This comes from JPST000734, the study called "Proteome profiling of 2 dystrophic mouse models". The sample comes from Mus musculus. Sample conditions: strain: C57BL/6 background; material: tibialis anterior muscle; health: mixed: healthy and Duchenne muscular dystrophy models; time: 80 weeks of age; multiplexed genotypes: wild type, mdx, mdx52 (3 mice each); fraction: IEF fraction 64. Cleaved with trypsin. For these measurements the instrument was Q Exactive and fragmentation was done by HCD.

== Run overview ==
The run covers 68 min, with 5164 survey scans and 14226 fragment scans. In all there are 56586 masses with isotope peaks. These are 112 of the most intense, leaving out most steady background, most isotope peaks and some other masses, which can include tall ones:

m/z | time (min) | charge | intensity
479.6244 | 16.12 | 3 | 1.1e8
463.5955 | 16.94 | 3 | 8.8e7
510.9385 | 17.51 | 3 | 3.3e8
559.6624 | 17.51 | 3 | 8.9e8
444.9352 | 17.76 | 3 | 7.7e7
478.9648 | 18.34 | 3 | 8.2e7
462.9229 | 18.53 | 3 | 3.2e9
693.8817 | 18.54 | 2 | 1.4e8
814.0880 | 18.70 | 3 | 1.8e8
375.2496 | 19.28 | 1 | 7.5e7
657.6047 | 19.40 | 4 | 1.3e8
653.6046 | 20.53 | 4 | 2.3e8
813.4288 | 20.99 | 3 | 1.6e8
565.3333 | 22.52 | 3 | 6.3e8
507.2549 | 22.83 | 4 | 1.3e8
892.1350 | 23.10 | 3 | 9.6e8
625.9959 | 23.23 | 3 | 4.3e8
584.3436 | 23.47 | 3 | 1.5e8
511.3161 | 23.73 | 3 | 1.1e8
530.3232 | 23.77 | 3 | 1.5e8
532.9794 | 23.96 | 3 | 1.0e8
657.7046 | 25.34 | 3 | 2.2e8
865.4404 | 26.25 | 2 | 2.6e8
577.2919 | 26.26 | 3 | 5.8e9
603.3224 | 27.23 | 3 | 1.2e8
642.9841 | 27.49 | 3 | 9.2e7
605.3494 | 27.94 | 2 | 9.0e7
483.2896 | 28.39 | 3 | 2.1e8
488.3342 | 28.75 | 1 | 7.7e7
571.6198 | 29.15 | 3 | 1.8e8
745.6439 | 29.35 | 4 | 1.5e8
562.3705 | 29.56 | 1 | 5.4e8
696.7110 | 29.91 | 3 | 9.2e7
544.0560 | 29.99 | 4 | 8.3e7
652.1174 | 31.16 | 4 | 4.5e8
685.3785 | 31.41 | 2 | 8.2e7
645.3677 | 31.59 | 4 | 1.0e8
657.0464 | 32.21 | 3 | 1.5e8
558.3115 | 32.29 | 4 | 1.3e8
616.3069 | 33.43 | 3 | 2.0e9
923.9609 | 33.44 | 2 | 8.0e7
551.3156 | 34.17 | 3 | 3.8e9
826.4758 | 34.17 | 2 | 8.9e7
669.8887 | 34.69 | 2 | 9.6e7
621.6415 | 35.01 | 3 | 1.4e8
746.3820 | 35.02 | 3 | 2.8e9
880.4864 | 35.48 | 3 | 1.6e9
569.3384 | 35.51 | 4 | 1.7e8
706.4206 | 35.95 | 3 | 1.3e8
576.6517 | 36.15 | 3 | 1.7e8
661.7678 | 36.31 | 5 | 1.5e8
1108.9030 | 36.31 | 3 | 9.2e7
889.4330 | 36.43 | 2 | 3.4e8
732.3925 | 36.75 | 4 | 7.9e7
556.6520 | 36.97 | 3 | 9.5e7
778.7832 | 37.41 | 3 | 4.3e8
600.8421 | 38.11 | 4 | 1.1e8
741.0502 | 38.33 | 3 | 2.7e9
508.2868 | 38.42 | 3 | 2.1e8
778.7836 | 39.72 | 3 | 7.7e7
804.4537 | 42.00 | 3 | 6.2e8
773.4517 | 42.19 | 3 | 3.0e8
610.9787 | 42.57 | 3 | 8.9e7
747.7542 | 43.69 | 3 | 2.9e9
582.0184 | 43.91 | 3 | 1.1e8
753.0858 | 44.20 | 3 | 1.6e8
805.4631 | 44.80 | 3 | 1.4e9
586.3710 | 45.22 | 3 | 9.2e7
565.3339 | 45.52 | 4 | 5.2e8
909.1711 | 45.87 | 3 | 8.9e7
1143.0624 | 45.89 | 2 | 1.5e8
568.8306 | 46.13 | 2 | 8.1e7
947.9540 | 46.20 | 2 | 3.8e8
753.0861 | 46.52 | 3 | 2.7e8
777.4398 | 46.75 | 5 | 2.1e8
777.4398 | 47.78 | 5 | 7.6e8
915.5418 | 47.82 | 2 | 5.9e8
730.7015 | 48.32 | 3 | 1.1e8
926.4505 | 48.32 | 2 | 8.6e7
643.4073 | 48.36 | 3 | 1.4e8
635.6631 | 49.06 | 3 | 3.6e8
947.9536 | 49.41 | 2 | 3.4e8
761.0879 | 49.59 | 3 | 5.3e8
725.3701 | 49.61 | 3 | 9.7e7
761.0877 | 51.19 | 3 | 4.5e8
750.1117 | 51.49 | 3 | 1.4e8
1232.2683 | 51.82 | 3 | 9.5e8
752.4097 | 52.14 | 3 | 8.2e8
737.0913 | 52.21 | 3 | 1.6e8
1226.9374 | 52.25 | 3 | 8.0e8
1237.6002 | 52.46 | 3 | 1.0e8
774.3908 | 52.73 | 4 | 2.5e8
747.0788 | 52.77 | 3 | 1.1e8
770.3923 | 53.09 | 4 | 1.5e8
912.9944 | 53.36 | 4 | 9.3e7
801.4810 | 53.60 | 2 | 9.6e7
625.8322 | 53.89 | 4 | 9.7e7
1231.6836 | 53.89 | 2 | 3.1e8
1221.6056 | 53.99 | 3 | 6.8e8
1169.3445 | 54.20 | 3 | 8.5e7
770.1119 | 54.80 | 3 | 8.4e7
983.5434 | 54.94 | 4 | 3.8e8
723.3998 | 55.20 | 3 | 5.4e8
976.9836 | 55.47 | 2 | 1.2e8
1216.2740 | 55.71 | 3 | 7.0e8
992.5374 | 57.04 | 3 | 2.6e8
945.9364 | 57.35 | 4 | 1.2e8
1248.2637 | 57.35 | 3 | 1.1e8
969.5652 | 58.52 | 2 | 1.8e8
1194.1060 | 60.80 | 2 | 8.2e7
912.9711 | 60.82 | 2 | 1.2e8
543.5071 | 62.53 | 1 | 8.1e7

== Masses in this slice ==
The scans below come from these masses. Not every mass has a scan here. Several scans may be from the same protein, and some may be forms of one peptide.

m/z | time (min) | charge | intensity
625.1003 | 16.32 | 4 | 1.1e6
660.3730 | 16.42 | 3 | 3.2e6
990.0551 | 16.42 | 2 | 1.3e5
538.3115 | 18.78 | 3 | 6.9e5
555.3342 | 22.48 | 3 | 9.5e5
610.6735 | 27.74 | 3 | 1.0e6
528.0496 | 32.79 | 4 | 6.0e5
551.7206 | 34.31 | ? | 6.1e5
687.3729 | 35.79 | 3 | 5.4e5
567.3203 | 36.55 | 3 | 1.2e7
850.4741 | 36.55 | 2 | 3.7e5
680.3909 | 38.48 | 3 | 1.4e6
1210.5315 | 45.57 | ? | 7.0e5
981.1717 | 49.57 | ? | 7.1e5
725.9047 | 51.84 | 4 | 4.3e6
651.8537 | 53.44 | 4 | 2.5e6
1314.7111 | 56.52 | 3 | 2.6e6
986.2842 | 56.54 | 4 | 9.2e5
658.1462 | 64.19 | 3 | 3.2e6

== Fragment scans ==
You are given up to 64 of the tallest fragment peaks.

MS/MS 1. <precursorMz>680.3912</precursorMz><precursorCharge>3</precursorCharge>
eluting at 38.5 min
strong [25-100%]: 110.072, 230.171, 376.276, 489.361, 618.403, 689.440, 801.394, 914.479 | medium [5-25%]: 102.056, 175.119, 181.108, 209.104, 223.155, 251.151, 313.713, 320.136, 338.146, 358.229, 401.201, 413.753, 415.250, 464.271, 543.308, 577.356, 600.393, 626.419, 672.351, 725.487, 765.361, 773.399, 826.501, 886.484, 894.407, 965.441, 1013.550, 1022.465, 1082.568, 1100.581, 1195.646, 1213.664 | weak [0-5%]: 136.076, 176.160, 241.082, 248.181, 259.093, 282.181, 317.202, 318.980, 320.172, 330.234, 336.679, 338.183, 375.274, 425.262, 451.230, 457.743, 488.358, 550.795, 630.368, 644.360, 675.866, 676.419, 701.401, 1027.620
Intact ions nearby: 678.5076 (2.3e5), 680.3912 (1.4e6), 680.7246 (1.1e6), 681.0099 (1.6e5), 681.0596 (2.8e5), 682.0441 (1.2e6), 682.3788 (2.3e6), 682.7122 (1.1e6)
Fragment annotation: 376.28: y_1 +K[TMT6plex]; 489.36: y_2 +I; 618.40: y_3 +E; 689.44: y_4 +A; 826.50: y_5 +H; 413.75: y_5 2+; 358.23: b_1 +[TMT6plex]-Q; 415.25: b_2 +G; 543.31: b_3 +Q; 672.35: b_4 +E; 801.39: b_5 +E; 914.48: b_6 +I; 1013.55: b_7 +V; 1100.58: b_8 +S; 1213.66: b_9 +L; 675.87: b_10 2+ +H; 600.39: y_3-H2O; 1082.57: b_8-H2O; 1195.65: b_9-H2O; 330.23: a_1; 644.36: a_4; 773.40: a_5; 886.48: a_6; 181.11: internal-HA-CO; 209.10: internal-HA; 223.16: internal-LH-CO; 241.08: internal-EE-H2O; 251.15: internal-LH; 259.09: internal-EE; 320.14: internal-HAE-H2O; 320.17: internal-SLH-H2O; 338.15: internal-HAE; 338.18: internal-SLH; 451.23: internal-LHAE; 102.06: imm E; 110.07: imm H; 230.17: tag ion
Best candidate: [TMT6plex]-QGQEEIVSLHAEIK[TMT6plex] [very strong]
From: Uveal autoantigen with coiled-coil domains and ankyrin repeats (Uaca, Q8CGB3)

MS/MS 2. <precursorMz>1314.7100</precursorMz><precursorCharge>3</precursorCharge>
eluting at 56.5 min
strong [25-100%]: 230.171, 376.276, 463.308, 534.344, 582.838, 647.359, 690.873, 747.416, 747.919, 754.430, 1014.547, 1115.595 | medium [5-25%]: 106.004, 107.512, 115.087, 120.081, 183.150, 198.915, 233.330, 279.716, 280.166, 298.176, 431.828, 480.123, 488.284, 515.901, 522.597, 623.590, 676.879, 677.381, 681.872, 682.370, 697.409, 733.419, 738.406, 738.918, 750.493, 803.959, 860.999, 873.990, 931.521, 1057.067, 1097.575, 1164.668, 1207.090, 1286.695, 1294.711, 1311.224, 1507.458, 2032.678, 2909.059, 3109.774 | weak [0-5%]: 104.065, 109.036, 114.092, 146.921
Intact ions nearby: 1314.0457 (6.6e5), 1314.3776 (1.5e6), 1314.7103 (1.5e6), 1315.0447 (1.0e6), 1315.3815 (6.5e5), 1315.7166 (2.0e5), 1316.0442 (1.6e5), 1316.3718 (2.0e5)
Fragment annotation: 376.28: y_1 +K[TMT6plex]; 463.31: y_2 +S; 534.34: y_3 +A; 697.41: y_4 +Y; 754.43: y_5 +G; 1014.55: y_7 +PY; 1115.60: y_8 +T; 750.49: b_2 +[TMT6plex]-YK[TMT6plex]; 1164.67: b_6; 582.84: b_6 2+; 647.36: b_7 2+ +E; 690.87: b_8 2+ +S; 747.42: b_9 2+ +L; 803.96: b_10 2+ +L; 1097.58: y_8-H2O; 681.87: b_8-H2O 2+; 738.41: b_9-H2O 2+; 280.17: internal-PLS-H2O; 298.18: internal-PLS; 120.08: imm F; 230.17: tag ion; 682.37: b_8-H2O 2+ 13C; 747.92: b_9 2+ 13C
Best candidate: [TMT6plex]-YK[TMT6plex]GELDESLLRGGVSM[Oxidation]PLSFAVTPYGYASK[TMT6plex] isolated at M+3 [moderate]; else [TMT6plex]-YK[TMT6plex]GELDESLLRGGVSMP[Oxidation]LSFAVTPYGYASK[TMT6plex] isolated at M+3 [very weak]
These differ only in where the modification sits.
From: Myomesin-1 (Myom1, Q62234)

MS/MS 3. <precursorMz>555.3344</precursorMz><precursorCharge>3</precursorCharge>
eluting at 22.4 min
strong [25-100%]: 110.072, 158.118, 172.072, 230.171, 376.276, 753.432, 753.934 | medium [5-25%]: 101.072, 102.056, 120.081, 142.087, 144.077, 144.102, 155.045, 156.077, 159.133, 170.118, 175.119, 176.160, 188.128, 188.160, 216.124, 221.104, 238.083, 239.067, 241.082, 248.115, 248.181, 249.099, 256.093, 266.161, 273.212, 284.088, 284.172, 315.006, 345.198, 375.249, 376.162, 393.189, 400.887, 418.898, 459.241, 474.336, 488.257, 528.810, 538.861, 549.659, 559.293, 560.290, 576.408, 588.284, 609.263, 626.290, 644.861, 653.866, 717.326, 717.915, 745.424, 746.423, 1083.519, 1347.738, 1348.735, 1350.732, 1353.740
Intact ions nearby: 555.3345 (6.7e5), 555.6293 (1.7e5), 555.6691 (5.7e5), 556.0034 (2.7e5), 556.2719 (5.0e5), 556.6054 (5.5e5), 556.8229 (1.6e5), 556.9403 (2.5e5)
Fragment annotation: 376.28: y_1 +K[TMT6plex]; 474.34: y_4 2+ +TIK[TMT6plex]; 538.86: y_5 2+ +E; 345.20: b_1 +[TMT6plex]-D; 459.24: b_2 +N; 588.28: b_3 +E; 717.33: b_4 +E; 644.86: b_7 2+ +TIK[TMT6plex]; 560.29: a_3; 549.66: p-NH3 3+; 102.06: imm E; 230.17: tag ion
Best candidate: [TMT6plex]-DNEETIK[TMT6plex]K[TMT6plex] [moderate]
From: Adenylate kinase isoenzyme 1 (Ak1, Q9R0Y5), if the peptide is right

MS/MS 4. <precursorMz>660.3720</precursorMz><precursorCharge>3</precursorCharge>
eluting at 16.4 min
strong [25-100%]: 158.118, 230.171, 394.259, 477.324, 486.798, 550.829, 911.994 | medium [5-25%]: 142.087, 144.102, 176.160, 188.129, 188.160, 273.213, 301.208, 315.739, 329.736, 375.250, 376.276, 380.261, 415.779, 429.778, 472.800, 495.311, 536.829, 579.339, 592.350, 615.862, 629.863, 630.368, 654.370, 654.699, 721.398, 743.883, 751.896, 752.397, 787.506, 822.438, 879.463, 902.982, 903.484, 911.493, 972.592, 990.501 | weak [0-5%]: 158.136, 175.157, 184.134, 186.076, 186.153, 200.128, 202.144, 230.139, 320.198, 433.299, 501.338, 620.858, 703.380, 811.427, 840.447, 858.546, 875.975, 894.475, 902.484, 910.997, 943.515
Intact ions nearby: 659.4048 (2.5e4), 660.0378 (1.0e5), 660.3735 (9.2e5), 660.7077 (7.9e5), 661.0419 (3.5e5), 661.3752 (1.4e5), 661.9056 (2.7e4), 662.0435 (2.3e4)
Fragment annotation: 376.28: y_1 +K[TMT6plex]; 477.32: y_2 +T; 592.35: y_3 +D; 721.40: y_4 +E; 822.44: y_5 +T; 879.46: y_6 +G; 301.21: b_1 +[TMT6plex]-A; 329.74: b_2 2+ +K[TMT6plex]; 787.51: b_3 +E; 394.26: b_3 2+; 858.55: b_4 +A; 429.78: b_4 2+; 972.59: b_5 +N; 486.80: b_5 2+; 550.83: b_6 2+ +Q; 579.34: b_7 2+ +G; 629.86: b_8 2+ +T; 751.90: b_10 2+ +ED; 703.38: y_4-H2O; 990.50: y_7-NH3; 620.86: b_8-H2O 2+; 273.21: a_1; 654.37: p-H2O 3+; 654.70: p-NH3 3+; 230.17: tag ion; 630.37: b_8 2+ 13C; 752.40: b_10 2+ 13C
Best candidate: [TMT6plex]-AK[TMT6plex]EANQGTEDTK[TMT6plex] [very strong]
From: Kelch-like protein 40 (Klhl40, Q9D783)

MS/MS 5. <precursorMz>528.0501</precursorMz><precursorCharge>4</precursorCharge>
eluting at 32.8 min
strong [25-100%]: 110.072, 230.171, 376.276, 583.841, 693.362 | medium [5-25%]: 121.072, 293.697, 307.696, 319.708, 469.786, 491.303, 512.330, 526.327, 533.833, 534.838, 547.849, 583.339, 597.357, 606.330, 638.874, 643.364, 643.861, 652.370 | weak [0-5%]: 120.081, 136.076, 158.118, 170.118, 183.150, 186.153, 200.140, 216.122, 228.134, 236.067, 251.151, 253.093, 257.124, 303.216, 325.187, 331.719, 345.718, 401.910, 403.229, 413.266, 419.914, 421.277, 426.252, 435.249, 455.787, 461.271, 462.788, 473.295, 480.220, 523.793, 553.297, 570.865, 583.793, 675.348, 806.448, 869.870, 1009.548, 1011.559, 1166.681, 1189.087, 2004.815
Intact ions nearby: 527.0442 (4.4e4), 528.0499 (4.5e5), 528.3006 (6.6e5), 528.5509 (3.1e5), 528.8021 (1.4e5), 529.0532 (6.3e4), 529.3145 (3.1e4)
Fragment annotation: 376.28: y_1 +K[TMT6plex]; 491.30: y_2 +D; 606.33: y_3 +D; 693.36: y_4 +S; 806.45: y_5 +L; 307.70: b_2 2+ +[TMT6plex]-RK[Succinyl]; 469.79: b_5 2+ +PLN; 526.33: b_6 2+ +I; 1166.68: b_7 +D; 583.84: b_7 2+; 652.37: b_8 2+ +H; 435.25: b_8 3+; 473.30: y_2-H2O; 675.35: y_4-H2O; 597.36: b_2-NH3; 461.27: b_5-NH3 2+; 643.36: b_8-H2O 2+; 643.86: b_8-NH3 2+; 523.79: p-NH3 4+; 200.14: internal-LN-CO; 228.13: internal-LN; 251.15: internal-HL; 253.09: internal-DH; 325.19: internal-PLN; 480.22: internal-NIDH; 553.30: internal-K[Succinyl]PLN; 110.07: imm H; 230.17: tag ion
Best candidate: [TMT6plex]-RK[Succinyl]PLNIDHLSDDK[TMT6plex] [strong]
From: Troponin T, fast skeletal muscle (Tnnt3, Q9QZ47)

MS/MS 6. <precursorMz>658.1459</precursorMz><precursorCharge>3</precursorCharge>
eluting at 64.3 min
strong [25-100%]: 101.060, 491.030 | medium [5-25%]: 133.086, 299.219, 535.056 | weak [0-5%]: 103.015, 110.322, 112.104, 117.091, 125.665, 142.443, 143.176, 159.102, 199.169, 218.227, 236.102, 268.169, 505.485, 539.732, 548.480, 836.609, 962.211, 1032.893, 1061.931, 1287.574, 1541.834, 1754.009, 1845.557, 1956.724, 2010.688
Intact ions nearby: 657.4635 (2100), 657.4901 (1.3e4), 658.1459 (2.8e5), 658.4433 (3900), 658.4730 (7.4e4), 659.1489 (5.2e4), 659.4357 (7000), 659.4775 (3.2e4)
Fragment annotation: none made
Best candidate: no peptide assigned

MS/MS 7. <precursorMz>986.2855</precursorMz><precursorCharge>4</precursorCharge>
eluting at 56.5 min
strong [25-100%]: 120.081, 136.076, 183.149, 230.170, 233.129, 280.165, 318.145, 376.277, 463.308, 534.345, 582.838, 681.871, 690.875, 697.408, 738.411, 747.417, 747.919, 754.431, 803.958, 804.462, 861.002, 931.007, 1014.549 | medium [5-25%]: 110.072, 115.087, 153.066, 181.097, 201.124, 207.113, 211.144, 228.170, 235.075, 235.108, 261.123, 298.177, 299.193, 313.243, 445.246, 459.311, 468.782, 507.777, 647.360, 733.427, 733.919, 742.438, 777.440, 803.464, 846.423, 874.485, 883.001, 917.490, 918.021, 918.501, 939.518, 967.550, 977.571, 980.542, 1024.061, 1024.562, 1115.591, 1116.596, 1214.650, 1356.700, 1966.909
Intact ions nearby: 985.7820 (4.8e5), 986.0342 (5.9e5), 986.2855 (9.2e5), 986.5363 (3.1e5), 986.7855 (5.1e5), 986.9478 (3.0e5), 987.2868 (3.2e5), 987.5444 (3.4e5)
Fragment annotation: 376.28: y_1 +K[TMT6plex]; 463.31: y_2 +S; 534.35: y_3 +A; 697.41: y_4 +Y; 754.43: y_5 +G; 917.49: y_6 +Y; 1014.55: y_7 +P; 507.78: y_7 2+; 1115.59: y_8 +T; 468.78: b_4 2+; 582.84: b_6 2+ +LD; 647.36: b_7 2+ +E; 690.88: b_8 2+ +S; 747.42: b_9 2+ +L; 803.96: b_10 2+ +L; 681.87: b_8-H2O 2+; 738.41: b_9-H2O 2+; 183.15: internal-PL-CO; 201.12: internal-SL; 207.11: internal-SF-CO; 211.14: internal-PL; 233.13: internal-PY-CO; 235.08: internal-SM[Oxidation]; 235.11: internal-SF; 261.12: internal-PY; 280.17: internal-PLS-H2O; 298.18: internal-PLS; 318.15: internal-PYG; 445.25: internal-PLSF; 120.08: imm F; 136.08: imm Y; 230.17: tag ion; 747.92: b_9 2+ 13C; 804.46: b_10 2+ 13C; 918.50: y_6 13C; 1116.60: y_8 13C
Best candidate: [TMT6plex]-YK[TMT6plex]GELDESLLRGGVSM[Oxidation]PLSFAVTPYGYASK[TMT6plex] isolated at M+3 [strong]; else [TMT6plex]-YK[TMT6plex]GELDESLLRGGVSMP[Oxidation]LSFAVTPYGYASK[TMT6plex] isolated at M+3 [very weak]
These differ only in where the modification sits.
From: Myomesin-1 (Myom1, Q62234)

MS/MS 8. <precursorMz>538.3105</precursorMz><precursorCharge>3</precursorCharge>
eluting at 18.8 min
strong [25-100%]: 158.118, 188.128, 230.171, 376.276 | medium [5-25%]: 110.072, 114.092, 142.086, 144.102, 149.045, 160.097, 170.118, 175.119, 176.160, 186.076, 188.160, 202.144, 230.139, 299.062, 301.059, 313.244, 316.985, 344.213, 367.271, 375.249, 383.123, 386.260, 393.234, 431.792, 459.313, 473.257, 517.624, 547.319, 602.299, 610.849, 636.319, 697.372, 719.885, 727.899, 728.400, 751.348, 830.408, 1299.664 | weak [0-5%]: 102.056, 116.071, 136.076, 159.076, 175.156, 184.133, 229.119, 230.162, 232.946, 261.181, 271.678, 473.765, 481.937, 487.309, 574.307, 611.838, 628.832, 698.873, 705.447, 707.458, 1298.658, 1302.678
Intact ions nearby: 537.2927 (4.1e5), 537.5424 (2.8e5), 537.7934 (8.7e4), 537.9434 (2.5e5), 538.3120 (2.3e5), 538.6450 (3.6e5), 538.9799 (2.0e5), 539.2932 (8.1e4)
Fragment annotation: 376.28: y_1 +K[TMT6plex]; 367.27: y_2 2+ +K[TMT6plex]; 431.79: y_3 2+ +E; 610.85: y_6 2+ +NED; 393.23: b_1 +[TMT6plex]-Y; 636.32: b_3 +NE; 751.35: b_4 +D; 102.06: imm E; 136.08: imm Y; 230.17: tag ion
Best candidate: [TMT6plex]-YNEDEK[TMT6plex]K[TMT6plex] [strong]
From: Kelch-like protein 40 (Klhl40, Q9D783)

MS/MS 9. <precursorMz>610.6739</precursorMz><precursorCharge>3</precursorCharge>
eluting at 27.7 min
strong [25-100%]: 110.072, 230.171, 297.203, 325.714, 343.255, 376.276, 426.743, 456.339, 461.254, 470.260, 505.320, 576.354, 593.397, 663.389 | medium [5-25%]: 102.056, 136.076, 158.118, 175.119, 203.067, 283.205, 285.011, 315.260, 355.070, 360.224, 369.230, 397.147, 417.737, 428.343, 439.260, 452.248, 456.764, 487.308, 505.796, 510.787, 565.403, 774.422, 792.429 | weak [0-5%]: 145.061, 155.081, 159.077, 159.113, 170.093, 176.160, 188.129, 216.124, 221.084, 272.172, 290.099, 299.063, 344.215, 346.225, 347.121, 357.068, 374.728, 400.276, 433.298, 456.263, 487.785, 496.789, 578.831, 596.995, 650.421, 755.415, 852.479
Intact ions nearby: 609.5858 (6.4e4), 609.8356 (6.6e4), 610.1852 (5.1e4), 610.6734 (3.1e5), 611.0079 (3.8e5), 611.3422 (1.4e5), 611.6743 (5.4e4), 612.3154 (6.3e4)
Fragment annotation: 376.28: y_1 +K[TMT6plex]; 505.32: y_2 +E; 576.35: y_3 +A; 663.39: y_4 +S; 792.43: y_5 +E; 343.26: b_1 +[TMT6plex]-I; 456.34: b_2 +I; 593.40: b_3 +H; 297.20: b_3 2+; 650.42: b_4 +G; 325.71: b_4 2+; 369.23: b_5 2+ +S; 852.48: b_6 +D; 426.74: b_6 2+; 470.26: b_7 2+ +S; 487.31: y_2-H2O; 774.42: y_5-H2O; 360.22: b_5-H2O 2+; 417.74: b_6-H2O 2+; 461.25: b_7-H2O 2+; 510.79: b_8-H2O 2+; 315.26: a_1; 428.34: a_2; 565.40: a_3; 145.06: internal-GS; 159.08: internal-SA; 203.07: internal-SD; 290.10: internal-SDS; 347.12: internal-GSDS; 397.15: internal-HGSD; 102.06: imm E; 110.07: imm H; 230.17: tag ion
Best candidate: [TMT6plex]-IIHGSDSVESAEK[TMT6plex] [very strong]
From: Nucleoside diphosphate kinase (Nme1nme2, E9PZF0)

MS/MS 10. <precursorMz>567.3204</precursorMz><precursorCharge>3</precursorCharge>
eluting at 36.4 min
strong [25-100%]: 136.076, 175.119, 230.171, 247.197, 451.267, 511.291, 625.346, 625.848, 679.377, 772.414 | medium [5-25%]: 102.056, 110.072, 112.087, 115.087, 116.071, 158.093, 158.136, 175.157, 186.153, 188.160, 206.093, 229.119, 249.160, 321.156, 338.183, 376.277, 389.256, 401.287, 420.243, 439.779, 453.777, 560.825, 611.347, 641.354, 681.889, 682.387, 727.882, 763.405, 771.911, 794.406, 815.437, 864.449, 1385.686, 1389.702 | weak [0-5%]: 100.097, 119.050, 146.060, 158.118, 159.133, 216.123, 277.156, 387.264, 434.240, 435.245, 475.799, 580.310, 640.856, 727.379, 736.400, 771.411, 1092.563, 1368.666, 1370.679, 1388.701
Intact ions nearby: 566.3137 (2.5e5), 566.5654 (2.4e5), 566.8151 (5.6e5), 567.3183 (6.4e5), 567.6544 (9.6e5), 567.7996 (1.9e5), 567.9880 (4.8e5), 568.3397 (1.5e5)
Fragment annotation: 175.12: y_1 +R; 338.18: y_2 +Y; 451.27: y_3 +L; 580.31: y_4 +E; 679.38: y_5 +V; 794.41: y_6 +D; 640.86: y_8 2+ +K[TMT6plex]E; 420.24: b_1 +[TMT6plex]-W[Trp->Kynurenin]; 389.26: b_2 2+ +K[TMT6plex]; 453.78: b_3 2+ +E; 511.29: b_4 2+ +D; 560.83: b_5 2+ +V; 625.35: b_6 2+ +E; 681.89: b_7 2+ +L; 158.09: y_1-NH3; 321.16: y_2-NH3; 434.24: y_3-NH3; 229.12: internal-VE; 249.16: internal-LY-CO; 277.16: internal-LY; 102.06: imm E; 112.09: imm R-NH3; 136.08: imm Y; 230.17: tag ion; 625.85: b_6 2+ 13C
Best candidate: [TMT6plex]-W[Trp->Kynurenin]K[TMT6plex]EDVELYR [strong]
From: Apolipoprotein A-I (Apoa1, Q00623)

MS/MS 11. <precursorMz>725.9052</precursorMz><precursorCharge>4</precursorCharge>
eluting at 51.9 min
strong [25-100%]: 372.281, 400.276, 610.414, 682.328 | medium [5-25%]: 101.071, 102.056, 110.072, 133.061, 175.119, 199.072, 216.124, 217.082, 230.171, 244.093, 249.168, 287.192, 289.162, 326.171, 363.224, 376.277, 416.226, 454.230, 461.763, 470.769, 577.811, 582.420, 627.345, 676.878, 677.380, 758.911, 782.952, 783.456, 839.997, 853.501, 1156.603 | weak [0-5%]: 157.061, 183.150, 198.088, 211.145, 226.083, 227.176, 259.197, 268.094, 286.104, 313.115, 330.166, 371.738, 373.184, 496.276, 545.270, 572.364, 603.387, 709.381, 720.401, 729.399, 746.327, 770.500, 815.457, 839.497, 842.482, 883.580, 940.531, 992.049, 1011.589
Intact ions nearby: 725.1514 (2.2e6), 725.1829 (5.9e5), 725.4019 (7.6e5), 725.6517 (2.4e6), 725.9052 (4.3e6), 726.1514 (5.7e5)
Fragment annotation: 175.12: y_1 +R; 746.33: y_6; 287.19: b_1 +[TMT6plex]-G; 400.28: b_2 +I; 610.41: b_4 +PL; 853.50: b_6 +DQ; 940.53: b_7 +S; 1156.60: b_9 +SE; 416.23: y_4-CH4SO; 545.27: y_5-CH4SO; 682.33: y_6-CH4SO; 259.20: a_1; 372.28: a_2; 582.42: a_4; 326.17: internal-PLD; 330.17: internal-SEL; 454.23: internal-PLDQ; 572.36: internal-VK[TMT6plex]D; 101.07: imm Q; 102.06: imm E; 110.07: imm H; 230.17: tag ion
Best candidate: [TMT6plex]-GIPLDQSSELLVVVK[TMT6plex]DHETM[Oxidation]GR isolated at M+3 [strong]
From: Dysferlin (Dysf, Q9ESD7)

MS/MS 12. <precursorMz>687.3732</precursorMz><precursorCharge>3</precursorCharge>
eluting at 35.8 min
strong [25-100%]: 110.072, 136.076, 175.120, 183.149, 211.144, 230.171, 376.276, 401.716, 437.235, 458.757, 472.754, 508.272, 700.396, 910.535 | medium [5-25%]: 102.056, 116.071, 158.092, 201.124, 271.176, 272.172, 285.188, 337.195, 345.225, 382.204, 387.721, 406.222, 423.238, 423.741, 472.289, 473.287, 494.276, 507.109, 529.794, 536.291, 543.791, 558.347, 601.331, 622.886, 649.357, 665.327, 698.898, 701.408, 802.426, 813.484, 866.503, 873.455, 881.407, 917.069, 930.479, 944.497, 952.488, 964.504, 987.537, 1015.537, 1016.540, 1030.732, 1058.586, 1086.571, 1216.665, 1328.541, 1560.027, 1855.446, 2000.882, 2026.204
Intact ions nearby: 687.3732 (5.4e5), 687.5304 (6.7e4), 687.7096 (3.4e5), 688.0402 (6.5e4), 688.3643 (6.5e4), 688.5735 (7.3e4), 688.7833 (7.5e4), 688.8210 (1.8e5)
Fragment annotation: 175.12: y_1 +R; 536.29: y_4 +TM[Oxidation]L; 665.33: y_5 +E; 337.20: b_4 2+; 802.43: b_5 +E; 401.72: b_5 2+; 873.46: b_6 +A; 437.24: b_6 2+; 944.50: b_7 +A; 472.75: b_7 2+; 1015.54: b_8 +A; 508.27: b_8 2+; 1086.57: b_9 +A; 543.79: b_9 2+; 158.09: y_1-NH3; 271.18: y_2-NH3; 472.29: y_4-CH4SO; 601.33: y_5-CH4SO; 700.40: y_6-CH4SO; 813.48: y_7-CH4SO; 910.54: y_8-CH4SO; 987.54: a_8; 1058.59: a_9; 102.06: imm E; 230.17: tag ion
Best candidate: [TMT6plex]-RSAEEAAAAPLVETM[Oxidation]LR [very strong]
From: Carnosine synthase 1 (Carns1, Q6ZPS2)

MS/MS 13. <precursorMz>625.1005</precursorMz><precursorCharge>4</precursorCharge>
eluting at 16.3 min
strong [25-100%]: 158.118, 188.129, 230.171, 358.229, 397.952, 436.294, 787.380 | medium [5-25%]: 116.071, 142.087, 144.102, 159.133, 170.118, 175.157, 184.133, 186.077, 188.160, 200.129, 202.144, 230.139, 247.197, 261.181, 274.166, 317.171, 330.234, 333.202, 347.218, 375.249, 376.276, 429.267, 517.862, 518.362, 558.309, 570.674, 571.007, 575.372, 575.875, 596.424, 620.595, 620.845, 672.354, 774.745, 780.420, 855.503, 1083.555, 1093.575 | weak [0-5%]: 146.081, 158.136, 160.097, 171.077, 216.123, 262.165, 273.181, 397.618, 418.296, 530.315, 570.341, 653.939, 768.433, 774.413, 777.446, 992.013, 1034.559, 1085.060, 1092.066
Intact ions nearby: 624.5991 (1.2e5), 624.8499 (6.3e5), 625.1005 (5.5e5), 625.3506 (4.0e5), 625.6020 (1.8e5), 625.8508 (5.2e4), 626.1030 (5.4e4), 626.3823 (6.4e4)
Fragment annotation: 376.28: y_1 +K[TMT6plex]; 596.42: y_4 2+ +K[TMT6plex]TK[TMT6plex]; 397.95: y_4 3+; 653.94: y_5 2+ +D; 436.29: y_5 3+; 855.50: y_9 2+; 570.67: y_9 3+; 1034.56: y_12 2+ +END; 358.23: b_1 +[TMT6plex]-Q; 429.27: b_2 +A; 558.31: b_3 +E; 672.35: b_4 +N; 787.38: b_5 +D; 330.23: a_1; 530.32: a_3; 620.60: p-NH3 4+; 230.17: tag ion; 571.01: y_9 3+ 13C; 620.85: p-NH3 4+ 13C
Best candidate: [TMT6plex]-QAENDSSNDDK[TMT6plex]TK[TMT6plex]K[TMT6plex] isolated at M+1 [very strong]
From: Serrate RNA effector molecule homolog (Srrt, Q99MR6)

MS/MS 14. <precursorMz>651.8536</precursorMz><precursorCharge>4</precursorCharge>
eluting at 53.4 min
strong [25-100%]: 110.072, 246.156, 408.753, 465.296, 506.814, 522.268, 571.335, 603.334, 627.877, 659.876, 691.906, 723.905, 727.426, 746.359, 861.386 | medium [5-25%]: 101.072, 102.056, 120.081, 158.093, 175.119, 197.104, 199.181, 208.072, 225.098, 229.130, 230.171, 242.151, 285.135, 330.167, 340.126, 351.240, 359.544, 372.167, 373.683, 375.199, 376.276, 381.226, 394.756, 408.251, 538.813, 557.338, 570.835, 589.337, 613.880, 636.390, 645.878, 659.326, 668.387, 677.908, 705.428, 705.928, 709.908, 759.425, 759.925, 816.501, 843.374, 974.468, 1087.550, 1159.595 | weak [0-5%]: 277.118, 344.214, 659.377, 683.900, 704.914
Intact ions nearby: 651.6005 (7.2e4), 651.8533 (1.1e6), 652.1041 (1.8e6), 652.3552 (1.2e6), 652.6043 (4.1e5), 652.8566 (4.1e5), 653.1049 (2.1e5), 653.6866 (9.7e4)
Fragment annotation: 175.12: y_1 +R; 246.16: y_2 +A; 375.20: y_3 +E; 522.27: y_4 +F; 659.33: y_5 +H; 330.17: y_5 2+; 746.36: y_6 +S; 373.68: y_6 2+; 861.39: y_7 +D; 974.47: y_8 +I; 1087.55: y_9 +L; 344.21: b_1 +[TMT6plex]-N; 351.24: b_2 2+ +K[TMT6plex]; 816.50: b_3 +D; 408.75: b_3 2+; 465.30: b_4 2+ +L; 538.81: b_5 2+ +M[Oxidation]; 603.33: b_6 2+ +E; 659.88: b_7 2+ +L; 723.91: b_8 2+ +Q; 759.43: b_9 2+ +A; 158.09: y_1-NH3; 229.13: y_2-NH3; 843.37: y_7-H2O; 197.10: internal-SH-CO; 225.10: internal-SH; 242.15: internal-LQ; 277.12: internal-FE; 285.14: internal-HF; 340.13: internal-DSH; 372.17: internal-SHF; 101.07: imm Q; 102.06: imm E; 110.07: imm H; 120.08: imm F; 230.17: tag ion; 759.93: b_9 2+ 13C
Best candidate: [TMT6plex]-NK[TMT6plex]DLM[Oxidation]ELQALIDSHFEAR [very strong]
From: Troponin T, fast skeletal muscle (Tnnt3, Q9QZ47)

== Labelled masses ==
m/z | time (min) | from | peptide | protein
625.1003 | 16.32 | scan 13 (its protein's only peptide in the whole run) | [TMT6plex]-QAENDSSNDDK[TMT6plex]TK[TMT6plex]K[TMT6plex] isolated at M+1 | Srrt (rests on one peptide)
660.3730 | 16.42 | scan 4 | [TMT6plex]-AK[TMT6plex]EANQGTEDTK[TMT6plex] | Klhl40
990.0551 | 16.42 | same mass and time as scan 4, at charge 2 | [TMT6plex]-AK[TMT6plex]EANQGTEDTK[TMT6plex] | Klhl40
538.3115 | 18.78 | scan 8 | [TMT6plex]-YNEDEK[TMT6plex]K[TMT6plex] | Klhl40
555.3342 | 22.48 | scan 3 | [TMT6plex]-DNEETIK[TMT6plex]K[TMT6plex] (uncertain) | Ak1, if the peptide is right
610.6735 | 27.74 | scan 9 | [TMT6plex]-IIHGSDSVESAEK[TMT6plex] | Nme1nme2
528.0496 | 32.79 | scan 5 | [TMT6plex]-RK[Succinyl]PLNIDHLSDDK[TMT6plex] | Tnnt3
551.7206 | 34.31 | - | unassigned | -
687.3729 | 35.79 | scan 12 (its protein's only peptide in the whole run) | [TMT6plex]-RSAEEAAAAPLVETM[Oxidation]LR | Carns1 (rests on one peptide)
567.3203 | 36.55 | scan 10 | [TMT6plex]-W[Trp->Kynurenin]K[TMT6plex]EDVELYR | Apoa1
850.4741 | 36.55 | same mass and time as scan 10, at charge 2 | [TMT6plex]-W[Trp->Kynurenin]K[TMT6plex]EDVELYR | Apoa1
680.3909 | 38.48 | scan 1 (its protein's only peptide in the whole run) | [TMT6plex]-QGQEEIVSLHAEIK[TMT6plex] | Uaca (rests on one peptide)
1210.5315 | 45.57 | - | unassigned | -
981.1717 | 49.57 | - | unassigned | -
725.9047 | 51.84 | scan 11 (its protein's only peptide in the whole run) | [TMT6plex]-GIPLDQSSELLVVVK[TMT6plex]DHETM[Oxidation]GR isolated at M+3 | Dysf (rests on one peptide)
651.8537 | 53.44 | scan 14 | [TMT6plex]-NK[TMT6plex]DLM[Oxidation]ELQALIDSHFEAR | Tnnt3
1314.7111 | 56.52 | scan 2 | [TMT6plex]-YK[TMT6plex]GELDESLLRGGVSM[Oxidation]PLSFAVTPYGYASK[TMT6plex] isolated at M+3 (site uncertain) | Myom1
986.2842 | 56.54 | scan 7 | [TMT6plex]-YK[TMT6plex]GELDESLLRGGVSM[Oxidation]PLSFAVTPYGYASK[TMT6plex] isolated at M+3 (site uncertain) | Myom1
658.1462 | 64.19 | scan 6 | unassigned | -

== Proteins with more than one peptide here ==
- Scans 4 and 8: 2 peptides of Kelch-like protein 40 (Klhl40, Q9D783). These scans cover residues 282-293 and 586-592 of its 621 residues.
- Scans 5 and 14: 2 peptides of Troponin T, fast skeletal muscle (Tnnt3, Q9QZ47). These scans cover residues 79-96 and 197-209 of its 272 residues.